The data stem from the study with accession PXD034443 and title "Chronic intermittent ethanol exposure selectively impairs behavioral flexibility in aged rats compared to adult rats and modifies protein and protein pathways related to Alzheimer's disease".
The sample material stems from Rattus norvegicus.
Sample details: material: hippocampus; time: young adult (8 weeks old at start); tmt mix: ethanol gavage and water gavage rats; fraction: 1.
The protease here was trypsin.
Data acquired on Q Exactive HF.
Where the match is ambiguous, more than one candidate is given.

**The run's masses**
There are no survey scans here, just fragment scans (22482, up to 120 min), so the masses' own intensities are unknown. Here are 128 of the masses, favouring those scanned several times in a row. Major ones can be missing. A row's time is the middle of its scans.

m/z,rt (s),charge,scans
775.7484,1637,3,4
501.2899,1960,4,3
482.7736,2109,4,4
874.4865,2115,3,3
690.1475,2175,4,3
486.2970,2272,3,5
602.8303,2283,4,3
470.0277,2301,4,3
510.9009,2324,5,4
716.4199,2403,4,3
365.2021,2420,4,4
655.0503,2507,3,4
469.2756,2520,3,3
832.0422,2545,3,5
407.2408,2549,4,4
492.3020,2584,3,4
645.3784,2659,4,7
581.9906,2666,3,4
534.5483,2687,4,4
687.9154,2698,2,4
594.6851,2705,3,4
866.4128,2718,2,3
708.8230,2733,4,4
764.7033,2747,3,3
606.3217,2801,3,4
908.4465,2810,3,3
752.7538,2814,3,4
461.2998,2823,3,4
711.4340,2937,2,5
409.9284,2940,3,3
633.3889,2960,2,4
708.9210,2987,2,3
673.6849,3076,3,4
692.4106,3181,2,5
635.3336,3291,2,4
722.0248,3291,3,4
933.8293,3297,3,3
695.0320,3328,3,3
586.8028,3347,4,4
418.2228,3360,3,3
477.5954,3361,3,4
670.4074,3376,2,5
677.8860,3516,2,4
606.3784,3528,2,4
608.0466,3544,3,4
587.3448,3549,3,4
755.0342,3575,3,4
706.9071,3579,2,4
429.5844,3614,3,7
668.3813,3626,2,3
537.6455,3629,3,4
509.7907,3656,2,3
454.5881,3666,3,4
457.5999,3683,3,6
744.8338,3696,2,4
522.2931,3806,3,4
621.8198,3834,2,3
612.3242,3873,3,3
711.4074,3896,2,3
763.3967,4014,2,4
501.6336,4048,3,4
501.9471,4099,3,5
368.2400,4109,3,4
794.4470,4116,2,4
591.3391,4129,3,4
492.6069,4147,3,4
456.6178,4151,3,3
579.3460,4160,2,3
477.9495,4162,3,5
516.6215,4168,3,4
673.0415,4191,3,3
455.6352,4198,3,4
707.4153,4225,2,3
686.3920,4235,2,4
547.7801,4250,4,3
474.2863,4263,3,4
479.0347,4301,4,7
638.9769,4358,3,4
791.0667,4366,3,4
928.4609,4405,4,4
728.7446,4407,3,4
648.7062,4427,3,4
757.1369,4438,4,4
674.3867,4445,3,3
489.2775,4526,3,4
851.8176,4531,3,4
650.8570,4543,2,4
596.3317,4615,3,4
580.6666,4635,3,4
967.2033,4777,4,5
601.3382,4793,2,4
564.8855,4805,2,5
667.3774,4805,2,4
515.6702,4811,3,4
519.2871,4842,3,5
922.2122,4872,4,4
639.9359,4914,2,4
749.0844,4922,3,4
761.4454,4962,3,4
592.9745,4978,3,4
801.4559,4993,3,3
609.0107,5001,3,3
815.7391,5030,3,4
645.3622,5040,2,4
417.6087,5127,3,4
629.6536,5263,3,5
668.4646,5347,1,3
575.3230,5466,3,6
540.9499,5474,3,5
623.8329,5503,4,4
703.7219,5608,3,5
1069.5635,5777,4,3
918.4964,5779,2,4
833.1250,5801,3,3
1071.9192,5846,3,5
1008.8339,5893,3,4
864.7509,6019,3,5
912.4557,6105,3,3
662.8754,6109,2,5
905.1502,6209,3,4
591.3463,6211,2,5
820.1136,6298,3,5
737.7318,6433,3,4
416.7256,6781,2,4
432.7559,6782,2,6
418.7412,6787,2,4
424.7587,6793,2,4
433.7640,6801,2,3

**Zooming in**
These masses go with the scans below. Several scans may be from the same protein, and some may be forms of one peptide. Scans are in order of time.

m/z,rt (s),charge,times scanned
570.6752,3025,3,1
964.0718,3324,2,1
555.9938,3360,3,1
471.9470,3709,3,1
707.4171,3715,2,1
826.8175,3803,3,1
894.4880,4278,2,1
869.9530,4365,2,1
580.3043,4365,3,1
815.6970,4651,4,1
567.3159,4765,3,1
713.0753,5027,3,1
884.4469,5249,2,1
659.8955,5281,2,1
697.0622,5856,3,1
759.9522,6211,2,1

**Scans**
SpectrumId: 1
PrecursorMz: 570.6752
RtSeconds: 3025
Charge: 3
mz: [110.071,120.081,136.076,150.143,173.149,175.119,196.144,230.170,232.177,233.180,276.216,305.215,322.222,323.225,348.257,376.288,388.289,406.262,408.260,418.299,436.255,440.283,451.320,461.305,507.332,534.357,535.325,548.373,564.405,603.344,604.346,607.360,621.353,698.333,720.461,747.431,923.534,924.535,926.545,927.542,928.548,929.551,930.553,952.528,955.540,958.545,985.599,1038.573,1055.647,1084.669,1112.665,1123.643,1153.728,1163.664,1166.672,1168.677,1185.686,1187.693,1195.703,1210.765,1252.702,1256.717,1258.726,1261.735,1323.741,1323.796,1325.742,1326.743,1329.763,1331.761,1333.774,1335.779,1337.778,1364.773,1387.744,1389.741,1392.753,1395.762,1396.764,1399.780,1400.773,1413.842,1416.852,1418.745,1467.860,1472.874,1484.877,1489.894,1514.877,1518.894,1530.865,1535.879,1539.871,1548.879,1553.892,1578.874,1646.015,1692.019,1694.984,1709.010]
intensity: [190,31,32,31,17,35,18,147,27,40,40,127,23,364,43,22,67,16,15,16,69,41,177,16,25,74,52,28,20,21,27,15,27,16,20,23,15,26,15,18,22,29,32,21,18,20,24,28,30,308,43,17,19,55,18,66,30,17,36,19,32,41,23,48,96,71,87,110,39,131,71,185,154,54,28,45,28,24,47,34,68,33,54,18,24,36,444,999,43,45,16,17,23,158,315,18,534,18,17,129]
Peak annotations: no assignments
Likeliest peptide: no reliable match

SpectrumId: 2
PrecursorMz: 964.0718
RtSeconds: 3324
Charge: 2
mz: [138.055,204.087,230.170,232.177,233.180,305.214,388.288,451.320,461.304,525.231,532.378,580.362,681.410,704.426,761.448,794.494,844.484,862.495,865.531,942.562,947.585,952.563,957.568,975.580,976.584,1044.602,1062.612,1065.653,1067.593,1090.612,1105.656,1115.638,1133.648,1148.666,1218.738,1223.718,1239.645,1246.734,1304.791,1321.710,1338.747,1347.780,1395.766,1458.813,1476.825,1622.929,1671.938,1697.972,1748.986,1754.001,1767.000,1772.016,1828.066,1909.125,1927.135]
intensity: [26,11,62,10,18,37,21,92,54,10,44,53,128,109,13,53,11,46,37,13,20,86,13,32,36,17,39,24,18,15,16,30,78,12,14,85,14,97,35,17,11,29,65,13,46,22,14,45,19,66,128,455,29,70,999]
Peak annotations: 1927.135 -> p; 681.410 -> y3; 704.426 -> b4; 1246.734 -> b10; 451.320 -> y1; 952.563 -> y6; 1223.718 -> y9; 1133.648 -> b9; 1395.766 -> y11; 580.362 -> y2; 794.494 -> y4; 1476.825 -> b12; 862.495 -> b6; 532.378 -> b2; 1062.612 -> b8; 305.214 -> intact tag; 865.531 -> y5; 976.584 -> b7 iso1; 975.580 -> b7; 1115.638 -> b9-H2O; 1828.066 -> y12; 1347.780 -> b11; 1065.653 -> y7; 947.585 -> a7; 1321.710 -> y10-NH3; 1044.602 -> b8-H2O; 1105.656 -> a9; 1218.738 -> a10; 761.448 -> b5; 1458.813 -> b12-H2O; 957.568 -> b7-H2O; 1338.747 -> y10; 844.484 -> b6-H2O
Likeliest peptide: VK[TMTpro]GDGTISAITEK[TMTpro]
Probability: 0.99
Source protein: Sodium- and chloride-dependent GABA transporter 3 (Slc6a11, P31647)

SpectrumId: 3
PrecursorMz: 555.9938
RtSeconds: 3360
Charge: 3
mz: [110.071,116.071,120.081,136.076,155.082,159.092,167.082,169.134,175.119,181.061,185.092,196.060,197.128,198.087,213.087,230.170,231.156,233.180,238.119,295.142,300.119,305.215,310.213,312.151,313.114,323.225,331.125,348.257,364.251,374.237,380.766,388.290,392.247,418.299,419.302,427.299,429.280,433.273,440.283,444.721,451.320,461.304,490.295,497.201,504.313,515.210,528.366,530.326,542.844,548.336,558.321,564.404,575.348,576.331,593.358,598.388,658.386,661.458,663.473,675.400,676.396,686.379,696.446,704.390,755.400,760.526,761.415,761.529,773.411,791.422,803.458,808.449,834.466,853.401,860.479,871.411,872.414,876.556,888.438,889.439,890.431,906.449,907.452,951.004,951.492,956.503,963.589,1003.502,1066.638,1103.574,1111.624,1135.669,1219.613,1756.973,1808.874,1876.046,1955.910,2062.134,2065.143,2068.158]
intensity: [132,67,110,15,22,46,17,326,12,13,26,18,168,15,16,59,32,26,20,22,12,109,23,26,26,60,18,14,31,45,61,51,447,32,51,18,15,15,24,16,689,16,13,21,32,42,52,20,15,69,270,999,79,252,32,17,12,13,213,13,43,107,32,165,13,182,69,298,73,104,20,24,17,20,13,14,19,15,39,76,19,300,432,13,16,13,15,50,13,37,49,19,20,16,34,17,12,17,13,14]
Peak annotations: 564.404 -> y2; 451.320 -> y1; 392.247 -> b1; 169.134 -> int PV-CO; 906.449 -> b6; 558.321 -> b3-H2O; 576.331 -> b3; 663.473 -> y3; 760.526 -> y4; 197.128 -> int PV; 704.390 -> b4; 305.215 -> intact tag; 686.379 -> b4-H2O; 791.422 -> b5; 773.411 -> b5-H2O; 548.336 -> a3; 380.766 -> y4^2; 1003.502 -> b7; 676.396 -> a4; 515.210 -> int PSQSD; 888.438 -> b6-H2O; 364.251 -> a1; 313.114 -> int QSD-H2O; 185.092 -> int PS; 310.213 -> int PVL; 331.125 -> int QSD; 167.082 -> int PS-H2O; 213.087 -> int DP; 461.304 -> a2; 300.119 -> int SDP
Likeliest peptide: [TMTpro]-SPSQSDPVLK[TMTpro]
Probability: 0.99
Source protein: Glyoxalase domain-containing protein 4 (Glod4, Q5I0D1)

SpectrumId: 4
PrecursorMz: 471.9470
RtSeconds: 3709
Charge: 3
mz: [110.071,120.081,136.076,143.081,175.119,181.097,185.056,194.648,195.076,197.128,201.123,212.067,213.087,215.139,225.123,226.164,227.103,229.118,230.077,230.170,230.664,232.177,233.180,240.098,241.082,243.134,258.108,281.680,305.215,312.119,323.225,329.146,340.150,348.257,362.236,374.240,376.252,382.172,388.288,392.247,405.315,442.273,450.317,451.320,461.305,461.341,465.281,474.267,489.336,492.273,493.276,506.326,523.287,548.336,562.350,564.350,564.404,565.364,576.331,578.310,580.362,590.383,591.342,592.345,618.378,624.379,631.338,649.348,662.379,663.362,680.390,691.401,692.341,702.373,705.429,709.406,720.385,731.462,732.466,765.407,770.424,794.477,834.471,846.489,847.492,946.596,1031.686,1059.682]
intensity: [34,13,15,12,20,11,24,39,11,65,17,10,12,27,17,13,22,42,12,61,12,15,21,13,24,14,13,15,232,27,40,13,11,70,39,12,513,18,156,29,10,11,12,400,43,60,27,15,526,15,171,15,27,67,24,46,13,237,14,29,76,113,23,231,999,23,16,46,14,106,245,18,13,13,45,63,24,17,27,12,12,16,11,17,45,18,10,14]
Peak annotations: 451.320 -> y1; 305.215 -> intact tag; 592.345 -> b3; 493.276 -> b2; 580.362 -> y2; 709.406 -> y3; 564.350 -> a3; 705.429 -> b4; 362.236 -> b1; 465.281 -> a2; 562.350 -> y2-H2O; 691.401 -> y3-H2O; 281.680 -> y2-H2O^2; 226.164 -> y1^2; 834.471 -> b5
Likeliest peptide: [TMTpro]-GMVIEEK[TMTpro]
Probability: 0.99
Source protein: Phosphopantothenate--cysteine ligase (Ppcs, D4A6X7)
Likely interfering peptide: [TMTpro]-AIEIDNK[TMTpro], charge 3, m/z 470.95; its peaks: 489.336 -> b2; 565.364 -> y2; 618.378 -> b3; 680.390 -> y3; 731.462 -> b4; 846.489 -> b5

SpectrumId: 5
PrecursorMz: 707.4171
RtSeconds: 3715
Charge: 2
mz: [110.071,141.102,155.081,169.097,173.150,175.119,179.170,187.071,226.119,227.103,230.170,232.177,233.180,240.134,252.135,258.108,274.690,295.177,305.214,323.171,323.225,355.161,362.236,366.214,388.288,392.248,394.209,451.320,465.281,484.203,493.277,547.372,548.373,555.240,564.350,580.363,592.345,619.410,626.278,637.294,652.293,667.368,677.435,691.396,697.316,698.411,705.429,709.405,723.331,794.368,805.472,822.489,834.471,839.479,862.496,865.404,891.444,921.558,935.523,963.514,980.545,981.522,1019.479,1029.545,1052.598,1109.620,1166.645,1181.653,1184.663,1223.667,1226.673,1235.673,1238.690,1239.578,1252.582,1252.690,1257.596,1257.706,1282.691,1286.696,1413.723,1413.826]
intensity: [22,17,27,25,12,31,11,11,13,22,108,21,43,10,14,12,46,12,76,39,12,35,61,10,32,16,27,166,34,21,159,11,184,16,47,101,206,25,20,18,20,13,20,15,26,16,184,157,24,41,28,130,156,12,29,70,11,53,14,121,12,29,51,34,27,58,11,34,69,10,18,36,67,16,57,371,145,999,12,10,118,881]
Same neutral mass as scan 4, at another charge and at about the same time. Recurring here: that scan's b1, b2, b3, b4, b5, y1, y2 and y3.
Peak annotations: 1413.826 -> p; 592.345 -> b3; 705.429 -> b4; 451.320 -> y1; 493.277 -> b2; 709.405 -> y3; 834.471 -> b5; 822.489 -> y4; 963.514 -> b6; 580.363 -> y2; 305.214 -> intact tag; 362.236 -> b1; 921.558 -> y5; 564.350 -> a3; 465.281 -> a2; 1052.598 -> y6; 677.435 -> a4; 698.411 -> p-H2O^2; 691.396 -> y3-H2O; 935.523 -> a6
Likeliest peptide: [TMTpro]-GMVIEEK[TMTpro]
Probability: 0.99
Source protein: Phosphopantothenate--cysteine ligase (Ppcs, D4A6X7)

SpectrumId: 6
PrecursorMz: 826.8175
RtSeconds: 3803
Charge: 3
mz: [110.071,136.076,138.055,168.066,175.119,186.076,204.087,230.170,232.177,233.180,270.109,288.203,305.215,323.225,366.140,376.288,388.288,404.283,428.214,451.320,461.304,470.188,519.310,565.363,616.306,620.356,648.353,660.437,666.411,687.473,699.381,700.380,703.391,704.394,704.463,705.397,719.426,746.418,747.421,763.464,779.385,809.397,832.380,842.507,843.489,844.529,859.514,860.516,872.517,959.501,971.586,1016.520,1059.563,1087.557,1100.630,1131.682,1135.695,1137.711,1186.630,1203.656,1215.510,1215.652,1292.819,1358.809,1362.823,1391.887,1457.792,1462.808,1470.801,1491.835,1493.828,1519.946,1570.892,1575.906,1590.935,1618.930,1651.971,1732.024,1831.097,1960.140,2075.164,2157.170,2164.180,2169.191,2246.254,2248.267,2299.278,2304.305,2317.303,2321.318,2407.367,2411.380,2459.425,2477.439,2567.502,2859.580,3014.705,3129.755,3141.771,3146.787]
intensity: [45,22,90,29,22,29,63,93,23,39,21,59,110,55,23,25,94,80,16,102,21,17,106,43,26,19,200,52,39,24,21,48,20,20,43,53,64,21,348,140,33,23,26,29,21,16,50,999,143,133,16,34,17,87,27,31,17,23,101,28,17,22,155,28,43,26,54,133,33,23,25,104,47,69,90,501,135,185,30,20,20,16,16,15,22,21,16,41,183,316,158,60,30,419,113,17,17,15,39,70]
Peak annotations: 860.516 -> y5; 1618.930 -> b10; 747.421 -> b4; 648.353 -> b3; 1732.024 -> y11; 1292.819 -> y6; 872.517 -> int PDGAVK[TMTpro]; 763.464 -> y4; 959.501 -> b6; 305.215 -> intact tag; 519.310 -> b2; 1519.946 -> y9; 451.320 -> y1; 1186.630 -> b9; 1590.935 -> a10; 1087.557 -> b8; 404.283 -> b1; 719.426 -> a4; 660.437 -> int GAVK[TMTpro]; 565.363 -> y2; 666.411 -> y3; 1016.520 -> b7; 1831.097 -> y12; 842.507 -> y5-H2O; 1391.887 -> y7; 376.288 -> a1; 843.489 -> y5-NH3; 270.109 -> int PDG; 1960.140 -> y13; 2075.164 -> y14; 620.356 -> a3; 1059.563 -> a8
Likeliest peptide: [TMTpro]-VDEVPDGAVK[TMTpro]PPTNK[TMTpro]
Probability: 0.99
Source protein: PC4 and SFRS1-interacting protein (Psip1, Q812D1)

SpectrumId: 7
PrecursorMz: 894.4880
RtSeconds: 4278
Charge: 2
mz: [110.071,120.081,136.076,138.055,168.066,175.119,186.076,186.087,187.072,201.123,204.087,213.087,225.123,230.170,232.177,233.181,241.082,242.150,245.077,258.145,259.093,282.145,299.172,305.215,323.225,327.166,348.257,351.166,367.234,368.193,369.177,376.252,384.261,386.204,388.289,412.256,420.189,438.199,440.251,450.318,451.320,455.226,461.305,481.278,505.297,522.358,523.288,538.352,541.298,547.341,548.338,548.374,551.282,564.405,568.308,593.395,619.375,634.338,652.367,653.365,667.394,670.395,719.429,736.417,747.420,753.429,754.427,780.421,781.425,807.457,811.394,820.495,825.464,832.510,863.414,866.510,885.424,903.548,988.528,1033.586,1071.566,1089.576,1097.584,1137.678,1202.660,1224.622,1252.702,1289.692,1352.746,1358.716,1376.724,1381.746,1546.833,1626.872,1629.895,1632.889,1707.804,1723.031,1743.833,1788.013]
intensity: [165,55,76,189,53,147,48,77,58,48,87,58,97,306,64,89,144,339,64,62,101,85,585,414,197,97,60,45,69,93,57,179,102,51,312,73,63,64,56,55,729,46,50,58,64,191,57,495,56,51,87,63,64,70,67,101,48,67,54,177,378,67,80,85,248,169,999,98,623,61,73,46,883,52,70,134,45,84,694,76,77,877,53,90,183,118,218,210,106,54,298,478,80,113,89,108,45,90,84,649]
Peak annotations: 754.427 -> y4; 825.464 -> y5; 1089.576 -> y7; 451.320 -> y1; 988.528 -> y6; 299.172 -> b3; 538.352 -> y2; 305.215 -> intact tag; 667.394 -> y3; 242.150 -> b2; 1376.724 -> y10; 1289.692 -> y9; 1202.660 -> y8; 384.261 -> a4; 225.123 -> b2-NH3; 282.145 -> b3-NH3; 736.417 -> y4-H2O; 1546.833 -> y12; 186.087 -> int QG; 1071.566 -> y7-H2O; 136.076 -> immonium Y; 412.256 -> b4; 568.308 -> b6-H2O; 258.145 -> int GLS; 807.457 -> y5-H2O; 481.278 -> b5-H2O; 1358.716 -> y10-H2O; 386.204 -> int QGLS; 201.123 -> int LS
Likeliest peptide: LQGLSSLTYASESK[TMTpro]
Probability: 0.99
Source protein: Tetratricopeptide repeat protein 39C (Ttc39c, Q0VGK2)

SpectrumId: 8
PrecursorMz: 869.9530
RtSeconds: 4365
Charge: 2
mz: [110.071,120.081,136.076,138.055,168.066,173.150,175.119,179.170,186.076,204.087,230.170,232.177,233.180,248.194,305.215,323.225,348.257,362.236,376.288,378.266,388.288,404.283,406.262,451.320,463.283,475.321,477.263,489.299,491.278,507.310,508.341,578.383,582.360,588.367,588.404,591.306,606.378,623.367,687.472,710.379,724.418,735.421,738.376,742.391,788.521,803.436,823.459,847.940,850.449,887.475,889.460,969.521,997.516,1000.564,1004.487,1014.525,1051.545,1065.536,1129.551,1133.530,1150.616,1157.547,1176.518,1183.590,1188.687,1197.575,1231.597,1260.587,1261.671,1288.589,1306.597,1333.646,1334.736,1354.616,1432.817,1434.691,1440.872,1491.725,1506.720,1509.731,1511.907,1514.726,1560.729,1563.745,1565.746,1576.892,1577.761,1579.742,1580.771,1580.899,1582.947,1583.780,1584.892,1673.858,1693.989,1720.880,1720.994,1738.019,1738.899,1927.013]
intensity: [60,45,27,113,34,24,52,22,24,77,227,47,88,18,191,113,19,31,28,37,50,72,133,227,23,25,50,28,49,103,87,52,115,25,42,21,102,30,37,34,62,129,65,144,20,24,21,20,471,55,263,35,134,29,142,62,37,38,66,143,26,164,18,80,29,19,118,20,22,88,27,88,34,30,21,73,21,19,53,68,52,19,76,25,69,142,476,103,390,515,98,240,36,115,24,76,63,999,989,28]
Peak annotations: 1738.899 -> p; 850.449 -> b5; 889.460 -> y4; 451.320 -> y1; 305.215 -> intact tag; 1157.547 -> b7; 742.391 -> y3; 1133.530 -> y6; 1004.487 -> y5; 997.516 -> b6; 406.262 -> b1; 735.421 -> b4; 582.360 -> y2; 507.310 -> b2; 606.378 -> b3; 1288.589 -> b8; 1333.646 -> y8; 1129.551 -> a7; 578.383 -> a3; 120.081 -> immonium F; 378.266 -> a1; 969.521 -> a6; 489.299 -> b2-H2O; 588.367 -> b3-H2O; 1260.587 -> a8
Likeliest peptide: [TMTpro]-TTVEDFC[Carbamidomethyl]MK[TMTpro]
Probability: 0.99
Source protein: Developmentally-regulated GTP-binding protein 1 (Drg1, Q5I0F0)

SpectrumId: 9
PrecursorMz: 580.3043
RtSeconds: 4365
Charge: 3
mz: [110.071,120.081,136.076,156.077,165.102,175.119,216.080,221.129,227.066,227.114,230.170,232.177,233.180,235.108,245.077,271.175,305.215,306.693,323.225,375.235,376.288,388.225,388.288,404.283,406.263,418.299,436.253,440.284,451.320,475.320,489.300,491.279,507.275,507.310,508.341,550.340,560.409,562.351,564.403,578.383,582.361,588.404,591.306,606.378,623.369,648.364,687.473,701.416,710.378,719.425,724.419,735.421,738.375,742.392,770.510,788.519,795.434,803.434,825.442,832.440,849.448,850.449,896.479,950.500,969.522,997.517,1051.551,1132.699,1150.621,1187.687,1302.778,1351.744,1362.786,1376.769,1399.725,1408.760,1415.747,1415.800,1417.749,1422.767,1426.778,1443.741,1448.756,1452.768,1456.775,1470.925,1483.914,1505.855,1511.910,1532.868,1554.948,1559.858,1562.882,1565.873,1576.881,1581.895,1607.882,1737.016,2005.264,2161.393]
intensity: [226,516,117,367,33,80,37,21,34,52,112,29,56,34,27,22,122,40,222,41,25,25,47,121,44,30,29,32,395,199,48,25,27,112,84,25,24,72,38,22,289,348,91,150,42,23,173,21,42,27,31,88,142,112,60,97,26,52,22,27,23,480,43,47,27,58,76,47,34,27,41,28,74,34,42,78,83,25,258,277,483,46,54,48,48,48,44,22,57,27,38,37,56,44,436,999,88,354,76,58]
Same neutral mass as scan 8, at another charge and at about the same time. Recurring here: that scan's b2, b3, b4, b5, b6, y1, y2 and y3.
Peak annotations: 120.081 -> immonium F; 850.449 -> b5; 451.320 -> y1; 582.361 -> y2; 606.378 -> b3; 305.215 -> intact tag; 507.310 -> b2; 742.392 -> y3; 735.421 -> b4; 997.517 -> b6; 489.300 -> b2-H2O; 406.263 -> b1; 832.440 -> b5-H2O; 969.522 -> a6; 578.383 -> a3
Likeliest peptide: [TMTpro]-TTVEDFC[Carbamidomethyl]MK[TMTpro]
Probability: 0.99
Source protein: Developmentally-regulated GTP-binding protein 1 (Drg1, Q5I0F0)

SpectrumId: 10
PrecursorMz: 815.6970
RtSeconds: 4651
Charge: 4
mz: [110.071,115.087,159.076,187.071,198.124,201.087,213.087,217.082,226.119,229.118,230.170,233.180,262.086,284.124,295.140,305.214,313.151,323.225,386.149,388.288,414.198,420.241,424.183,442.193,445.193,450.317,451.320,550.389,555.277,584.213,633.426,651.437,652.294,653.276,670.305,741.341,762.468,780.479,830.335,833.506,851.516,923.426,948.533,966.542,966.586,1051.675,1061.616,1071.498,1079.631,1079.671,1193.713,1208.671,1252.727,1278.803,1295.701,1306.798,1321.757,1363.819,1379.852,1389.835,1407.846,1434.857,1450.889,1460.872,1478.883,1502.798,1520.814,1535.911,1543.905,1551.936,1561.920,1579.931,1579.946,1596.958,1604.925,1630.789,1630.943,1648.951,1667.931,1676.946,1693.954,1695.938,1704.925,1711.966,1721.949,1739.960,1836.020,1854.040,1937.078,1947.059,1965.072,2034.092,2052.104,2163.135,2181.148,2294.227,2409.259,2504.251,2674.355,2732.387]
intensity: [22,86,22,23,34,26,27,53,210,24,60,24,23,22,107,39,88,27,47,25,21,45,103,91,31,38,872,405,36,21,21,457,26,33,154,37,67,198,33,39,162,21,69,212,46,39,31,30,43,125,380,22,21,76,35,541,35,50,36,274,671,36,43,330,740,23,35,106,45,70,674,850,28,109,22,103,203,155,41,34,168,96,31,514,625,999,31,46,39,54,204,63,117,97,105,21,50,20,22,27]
Peak annotations: 1739.960 -> b11; 451.320 -> y1; 1579.931 -> b10; 1478.883 -> b9; 1561.920 -> b10-H2O; 1407.846 -> b8; 1721.949 -> b11-H2O; 1306.798 -> b7; 1711.966 -> a11; 651.437 -> y3; 550.389 -> y2; 1193.713 -> b6; 1460.872 -> b9-H2O; 1389.835 -> b8-H2O; 966.542 -> y6; 226.119 -> int PQ; 1965.072 -> b13; 780.479 -> y4; 851.516 -> y5; 670.305 -> int PQSELD; 1079.671 -> b5; 2052.104 -> b14; 295.140 -> int PQS-H2O; 2181.148 -> b15; 2163.135 -> b15-H2O; 442.193 -> int PQSE; 313.151 -> int PQS; 1278.803 -> a7; 1551.936 -> a10; 948.533 -> y6-H2O; 762.468 -> y4-H2O; 2034.092 -> b14-H2O; 1947.059 -> b13-H2O; 217.082 -> int SE; 2409.259 -> b17; 386.149 -> int C[Carbamidomethyl]PQ; 966.586 -> b4; 420.241 -> b1; 1079.631 -> y7; 1450.889 -> a9; 1051.675 -> a5; 833.506 -> y5-H2O; 1937.078 -> a13; 305.214 -> intact tag; 555.277 -> int PQSEL; 1379.852 -> a8; 1295.701 -> y9; 1520.814 -> y11; 198.124 -> int PQ-CO; 1061.616 -> y7-H2O; 445.193 -> int SELD; 201.087 -> int AE; 229.118 -> int LD; 1502.798 -> y11-H2O; 187.071 -> int DA; 262.086 -> int TC[Carbamidomethyl]; 1208.671 -> y8; 159.076 -> int DA-CO; 633.426 -> y3-H2O; 2294.227 -> b16
Likeliest peptide: [TMTpro]-DK[TMTpro]GGINLTATC[Carbamidomethyl]PQSELDAETVK[TMTpro]
Probability: 0.99
Source protein: Developmentally-regulated GTP-binding protein 1 (Drg1, Q5I0F0)

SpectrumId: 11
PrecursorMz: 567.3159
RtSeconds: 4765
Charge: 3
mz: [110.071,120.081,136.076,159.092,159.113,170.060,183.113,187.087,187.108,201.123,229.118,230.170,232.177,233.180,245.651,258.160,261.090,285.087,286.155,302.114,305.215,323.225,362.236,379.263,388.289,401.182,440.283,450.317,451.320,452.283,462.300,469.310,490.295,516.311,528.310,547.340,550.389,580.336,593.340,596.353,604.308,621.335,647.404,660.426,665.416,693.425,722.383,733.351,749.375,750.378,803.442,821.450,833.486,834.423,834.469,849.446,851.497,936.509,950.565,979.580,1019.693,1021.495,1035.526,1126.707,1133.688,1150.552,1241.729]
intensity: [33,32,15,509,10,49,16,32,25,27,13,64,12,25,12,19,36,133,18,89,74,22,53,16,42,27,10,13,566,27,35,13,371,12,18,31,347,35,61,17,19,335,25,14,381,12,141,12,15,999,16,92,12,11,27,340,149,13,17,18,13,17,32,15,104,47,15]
Peak annotations: 750.378 -> b4; 451.320 -> y1; 159.092 -> immonium W; 665.416 -> y3; 490.295 -> b2; 550.389 -> y2; 849.446 -> b5; 621.335 -> b3; 851.497 -> y4; 722.383 -> a4; 821.450 -> a5; 302.114 -> int WD; 305.215 -> intact tag; 593.340 -> a3; 362.236 -> b1; 1150.552 -> b7; 261.090 -> int ME; 462.300 -> a2; 1035.526 -> b6; 834.469 -> y4-NH3; 201.123 -> int EV-CO; 401.182 -> int VWD; 647.404 -> y3-H2O; 258.160 -> int VW-CO; 604.308 -> b3-NH3; 286.155 -> int VW; 950.565 -> y5; 229.118 -> int EV; 733.351 -> b4-NH3; 833.486 -> y4-H2O
Likeliest peptide: [TMTpro]-GQMEVWDVK[TMTpro]
Probability: 0.99
Source protein: Eukaryotic translation initiation factor 2A (Eif2a, A0A8I6GH40)

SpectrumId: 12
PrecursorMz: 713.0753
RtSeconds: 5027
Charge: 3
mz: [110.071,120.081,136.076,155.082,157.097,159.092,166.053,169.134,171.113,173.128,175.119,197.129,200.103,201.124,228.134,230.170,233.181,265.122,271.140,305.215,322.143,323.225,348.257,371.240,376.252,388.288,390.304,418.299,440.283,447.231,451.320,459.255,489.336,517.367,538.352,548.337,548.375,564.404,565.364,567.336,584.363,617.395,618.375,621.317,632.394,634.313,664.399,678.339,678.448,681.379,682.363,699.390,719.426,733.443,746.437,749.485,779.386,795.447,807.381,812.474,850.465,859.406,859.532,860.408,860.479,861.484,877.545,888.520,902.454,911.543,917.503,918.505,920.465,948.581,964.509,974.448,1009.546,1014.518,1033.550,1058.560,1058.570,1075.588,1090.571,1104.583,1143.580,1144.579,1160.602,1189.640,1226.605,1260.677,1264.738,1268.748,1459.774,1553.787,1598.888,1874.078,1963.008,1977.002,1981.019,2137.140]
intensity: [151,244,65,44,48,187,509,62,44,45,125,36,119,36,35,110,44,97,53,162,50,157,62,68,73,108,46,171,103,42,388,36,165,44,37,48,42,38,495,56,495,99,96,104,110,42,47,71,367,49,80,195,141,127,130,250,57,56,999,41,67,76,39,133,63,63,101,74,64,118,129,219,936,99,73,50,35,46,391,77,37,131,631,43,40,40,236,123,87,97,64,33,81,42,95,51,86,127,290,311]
Peak annotations: 807.381 -> b5; 920.465 -> b6; 1090.571 -> b8; 565.364 -> y2; 1033.550 -> b7; 451.320 -> y1; 678.448 -> y3; 749.485 -> y4; 305.215 -> intact tag; 1189.640 -> b9; 621.317 -> b3; 877.545 -> y5; 948.581 -> y6; 1260.677 -> b10; 1459.774 -> b12; 678.339 -> b4; 902.454 -> b6-H2O; 779.386 -> a5; 271.140 -> int AQA; 548.337 -> y2-NH3; 228.134 -> int GVA
Likeliest peptide: [TMTpro]-NSDGEIIGVAQAINK[TMTpro]
Probability: 0.99
Source protein: Dual 3',5'-cyclic-AMP and -GMP phosphodiesterase 11A (Pde11a, Q8VID6)

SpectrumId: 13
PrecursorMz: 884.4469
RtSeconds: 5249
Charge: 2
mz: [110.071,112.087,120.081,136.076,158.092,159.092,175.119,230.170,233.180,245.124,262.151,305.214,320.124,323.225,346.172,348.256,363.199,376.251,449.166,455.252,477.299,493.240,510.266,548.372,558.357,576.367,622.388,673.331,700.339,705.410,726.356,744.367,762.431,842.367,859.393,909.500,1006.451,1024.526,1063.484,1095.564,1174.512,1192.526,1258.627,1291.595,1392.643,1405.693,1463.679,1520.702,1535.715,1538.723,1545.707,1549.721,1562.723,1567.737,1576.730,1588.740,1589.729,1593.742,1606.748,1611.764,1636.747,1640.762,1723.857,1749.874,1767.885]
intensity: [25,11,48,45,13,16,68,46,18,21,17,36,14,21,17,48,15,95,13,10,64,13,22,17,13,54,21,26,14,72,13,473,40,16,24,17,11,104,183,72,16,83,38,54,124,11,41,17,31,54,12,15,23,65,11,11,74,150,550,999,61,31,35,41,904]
Peak annotations: 1767.885 -> p; 744.367 -> y6; 1063.484 -> y9; 1392.643 -> y12; 1024.526 -> b7; 376.251 -> b1; 1192.526 -> y10; 705.410 -> b4; 1095.564 -> b8; 175.119 -> y1; 477.299 -> b2; 576.367 -> b3; 1291.595 -> y11; 120.081 -> immonium F; 348.256 -> a1; 136.076 -> immonium Y; 762.431 -> b5; 1258.627 -> b9; 305.214 -> intact tag; 673.331 -> y5; 859.393 -> y7; 510.266 -> y4; 245.124 -> y2-NH3; 262.151 -> y2; 346.172 -> y3-NH3; 548.372 -> a3; 909.500 -> b6; 1174.512 -> y10-H2O; 842.367 -> y7-NH3; 363.199 -> y3; 320.124 -> int GFD; 493.240 -> y4-NH3; 449.166 -> int EGFD; 726.356 -> y6-H2O; 558.357 -> b3-H2O; 158.092 -> y1-NH3; 1405.693 -> b10; 112.087 -> immonium R-NH3
Likeliest peptide: [TMTpro]-ATVEGFDAYFTSR
Probability: 0.99
Source protein: Metabotropic glutamate receptor 7 (Grm7, P35400)

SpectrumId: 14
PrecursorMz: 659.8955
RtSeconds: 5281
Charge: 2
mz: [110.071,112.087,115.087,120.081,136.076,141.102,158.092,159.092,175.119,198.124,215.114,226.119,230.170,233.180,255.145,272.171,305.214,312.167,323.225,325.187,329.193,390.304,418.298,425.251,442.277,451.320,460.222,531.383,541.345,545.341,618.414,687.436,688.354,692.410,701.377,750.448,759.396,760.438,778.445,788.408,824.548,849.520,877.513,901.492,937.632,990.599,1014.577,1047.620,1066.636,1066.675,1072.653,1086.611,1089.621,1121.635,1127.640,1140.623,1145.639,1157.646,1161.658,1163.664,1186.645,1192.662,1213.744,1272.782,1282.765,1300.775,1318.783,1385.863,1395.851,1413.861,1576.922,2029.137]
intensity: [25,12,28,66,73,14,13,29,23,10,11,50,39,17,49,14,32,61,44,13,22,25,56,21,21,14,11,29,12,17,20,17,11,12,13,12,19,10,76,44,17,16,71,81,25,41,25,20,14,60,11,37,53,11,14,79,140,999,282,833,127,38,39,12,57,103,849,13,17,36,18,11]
Peak annotations: 1318.783 -> p; 901.492 -> y8; 778.445 -> b4; 877.513 -> b5; 312.167 -> y3-NH3; 418.298 -> b1; 255.145 -> y2-NH3; 788.408 -> y7; 990.599 -> b6; 305.214 -> intact tag; 531.383 -> b2; 390.304 -> a1; 175.119 -> y1; 329.193 -> y3; 425.251 -> y4-NH3; 442.277 -> y4; 618.414 -> b3; 1047.620 -> b7; 849.520 -> a5; 272.171 -> y2; 158.092 -> y1-NH3; 701.377 -> y6; 112.087 -> immonium R-NH3; 750.448 -> a4; 541.345 -> y5; 760.438 -> b4-H2O
Likeliest peptide: [TMTpro]-LLSC[Carbamidomethyl]VLGPR
Probability: 0.90
Source protein: Phosphatidylserine lipase ABHD16A (Abhd16a, Q6MG55)

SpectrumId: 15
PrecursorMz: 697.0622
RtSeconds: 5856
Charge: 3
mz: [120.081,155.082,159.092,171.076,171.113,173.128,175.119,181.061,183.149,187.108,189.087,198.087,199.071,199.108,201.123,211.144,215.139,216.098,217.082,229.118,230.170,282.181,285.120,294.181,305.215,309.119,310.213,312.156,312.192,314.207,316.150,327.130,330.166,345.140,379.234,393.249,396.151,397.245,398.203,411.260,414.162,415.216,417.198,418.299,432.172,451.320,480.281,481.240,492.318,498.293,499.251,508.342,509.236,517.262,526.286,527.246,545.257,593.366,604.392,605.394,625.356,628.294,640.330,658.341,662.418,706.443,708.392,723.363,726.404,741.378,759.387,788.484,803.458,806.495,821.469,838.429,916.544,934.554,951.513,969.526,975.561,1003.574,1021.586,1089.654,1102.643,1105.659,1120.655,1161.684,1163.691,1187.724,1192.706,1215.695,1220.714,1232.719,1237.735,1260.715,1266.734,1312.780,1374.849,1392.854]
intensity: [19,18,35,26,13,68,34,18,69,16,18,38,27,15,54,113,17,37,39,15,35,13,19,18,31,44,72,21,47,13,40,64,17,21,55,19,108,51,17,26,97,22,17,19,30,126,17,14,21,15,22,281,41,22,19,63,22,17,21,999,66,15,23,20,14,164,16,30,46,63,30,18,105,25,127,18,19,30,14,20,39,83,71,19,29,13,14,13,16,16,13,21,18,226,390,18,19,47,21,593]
Peak annotations: 605.394 -> y3; 508.342 -> y2; 706.443 -> y4; 821.469 -> y5; 451.320 -> y1; 211.144 -> int PL; 803.458 -> y5-H2O; 414.162 -> b4-H2O; 1003.574 -> y7-H2O; 310.213 -> int PLV; 1021.586 -> y7; 183.149 -> int PL-CO; 173.128 -> int SI-CO; 625.356 -> int PLVSLD; 327.130 -> b3-H2O; 527.246 -> b5-H2O; 741.378 -> b7-H2O; 201.123 -> int SI; 397.245 -> int PLVS; 312.192 -> int LTP; 1312.780 -> y10-H2O; 316.150 -> int SLD; 217.082 -> b2; 198.087 -> int SQ-H2O; 216.098 -> int SQ; 305.215 -> intact tag; 432.172 -> b4; 759.387 -> b7; 934.554 -> y6; 1102.643 -> y8-H2O; 199.071 -> b2-H2O; 411.260 -> int TPLV; 640.330 -> b6-H2O; 517.262 -> a5; 415.216 -> int VSLD; 545.257 -> b5; 312.156 -> int LDT-H2O; 345.140 -> b3; 658.341 -> b6; 969.526 -> b9; 916.544 -> y6-H2O; 838.429 -> b8-H2O; 294.181 -> int LTP-H2O; 155.082 -> int PG; 189.087 -> a2; 417.198 -> int SLDT; 330.166 -> int LDT; 215.139 -> int LT; 187.108 -> int VS; 199.108 -> int TP; 229.118 -> int LD; 1120.655 -> y8; 951.513 -> b9-H2O; 314.207 -> int SIL; 171.113 -> int TP-CO
Likeliest peptide: ESQSILTPLVSLDTPGK[TMTpro]
Probability: 0.99
Source protein: Glyoxalase domain-containing protein 4 (Glod4, Q5I0D1)

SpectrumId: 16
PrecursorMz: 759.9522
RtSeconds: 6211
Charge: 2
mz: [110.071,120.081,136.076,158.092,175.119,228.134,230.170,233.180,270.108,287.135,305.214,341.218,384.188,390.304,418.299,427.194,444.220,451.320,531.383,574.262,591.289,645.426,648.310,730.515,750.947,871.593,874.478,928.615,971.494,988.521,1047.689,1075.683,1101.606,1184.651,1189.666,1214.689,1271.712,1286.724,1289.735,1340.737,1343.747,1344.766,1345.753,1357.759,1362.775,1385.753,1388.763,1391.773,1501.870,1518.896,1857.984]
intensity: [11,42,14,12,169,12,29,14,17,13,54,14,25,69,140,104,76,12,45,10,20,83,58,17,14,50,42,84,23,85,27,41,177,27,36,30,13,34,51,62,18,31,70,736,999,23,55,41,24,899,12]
Peak annotations: 1518.896 -> p; 1101.606 -> y10; 175.119 -> y1; 418.299 -> b1; 427.194 -> y4-NH3; 988.521 -> y9; 928.615 -> b6; 645.426 -> b3; 444.220 -> y4; 390.304 -> a1; 648.310 -> y6; 305.214 -> intact tag; 871.593 -> b5; 531.383 -> b2; 120.081 -> immonium F; 874.478 -> y8; 1075.683 -> b7; 1047.689 -> a7; 971.494 -> y9-NH3; 591.289 -> y5; 270.108 -> int PGD; 750.947 -> p-H2O^2; 341.218 -> int INL; 158.092 -> y1-NH3; 574.262 -> y5-NH3
Likeliest peptide: [TMTpro]-IINLLGFPGDR
Probability: 0.99
Source protein: Tetratricopeptide repeat protein 39C (Ttc39c, Q0VGK2)

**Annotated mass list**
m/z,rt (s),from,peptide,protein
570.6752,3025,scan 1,no label,-
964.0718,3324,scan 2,VK[TMTpro]GDGTISAITEK[TMTpro],Slc6a11
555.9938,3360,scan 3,[TMTpro]-SPSQSDPVLK[TMTpro],Glod4
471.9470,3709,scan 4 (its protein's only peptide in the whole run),[TMTpro]-GMVIEEK[TMTpro],Ppcs (rests on one peptide)
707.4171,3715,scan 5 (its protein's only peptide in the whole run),[TMTpro]-GMVIEEK[TMTpro],Ppcs (rests on one peptide)
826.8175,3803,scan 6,[TMTpro]-VDEVPDGAVK[TMTpro]PPTNK[TMTpro],Psip1
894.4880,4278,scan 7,LQGLSSLTYASESK[TMTpro],Ttc39c
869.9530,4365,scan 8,[TMTpro]-TTVEDFC[Carbamidomethyl]MK[TMTpro],Drg1
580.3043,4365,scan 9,[TMTpro]-TTVEDFC[Carbamidomethyl]MK[TMTpro],Drg1
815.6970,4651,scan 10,[TMTpro]-DK[TMTpro]GGINLTATC[Carbamidomethyl]PQSELDAETVK[TMTpro],Drg1
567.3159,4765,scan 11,[TMTpro]-GQMEVWDVK[TMTpro],Eif2a
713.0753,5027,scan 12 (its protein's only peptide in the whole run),[TMTpro]-NSDGEIIGVAQAINK[TMTpro],Pde11a (rests on one peptide)
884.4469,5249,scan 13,[TMTpro]-ATVEGFDAYFTSR,Grm7
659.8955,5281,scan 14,[TMTpro]-LLSC[Carbamidomethyl]VLGPR,Abhd16a
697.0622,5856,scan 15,ESQSILTPLVSLDTPGK[TMTpro],Glod4
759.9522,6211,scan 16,[TMTpro]-IINLLGFPGDR,Ttc39c

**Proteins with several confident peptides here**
- Scans 3 and 15: 2 peptides of Glyoxalase domain-containing protein 4 (Glod4, Q5I0D1). These scans cover residues 131-140 and 221-237 of its 298 residues.
- Scans 7 and 16: 2 peptides of Tetratricopeptide repeat protein 39C (Ttc39c, Q0VGK2). These scans cover residues 179-203 of its 522 residues.
- Scans 8, 9 and 10: 2 peptides of Developmentally-regulated GTP-binding protein 1 (Drg1, Q5I0F0). These scans cover residues 185-206 and 316-324 of its 367 residues.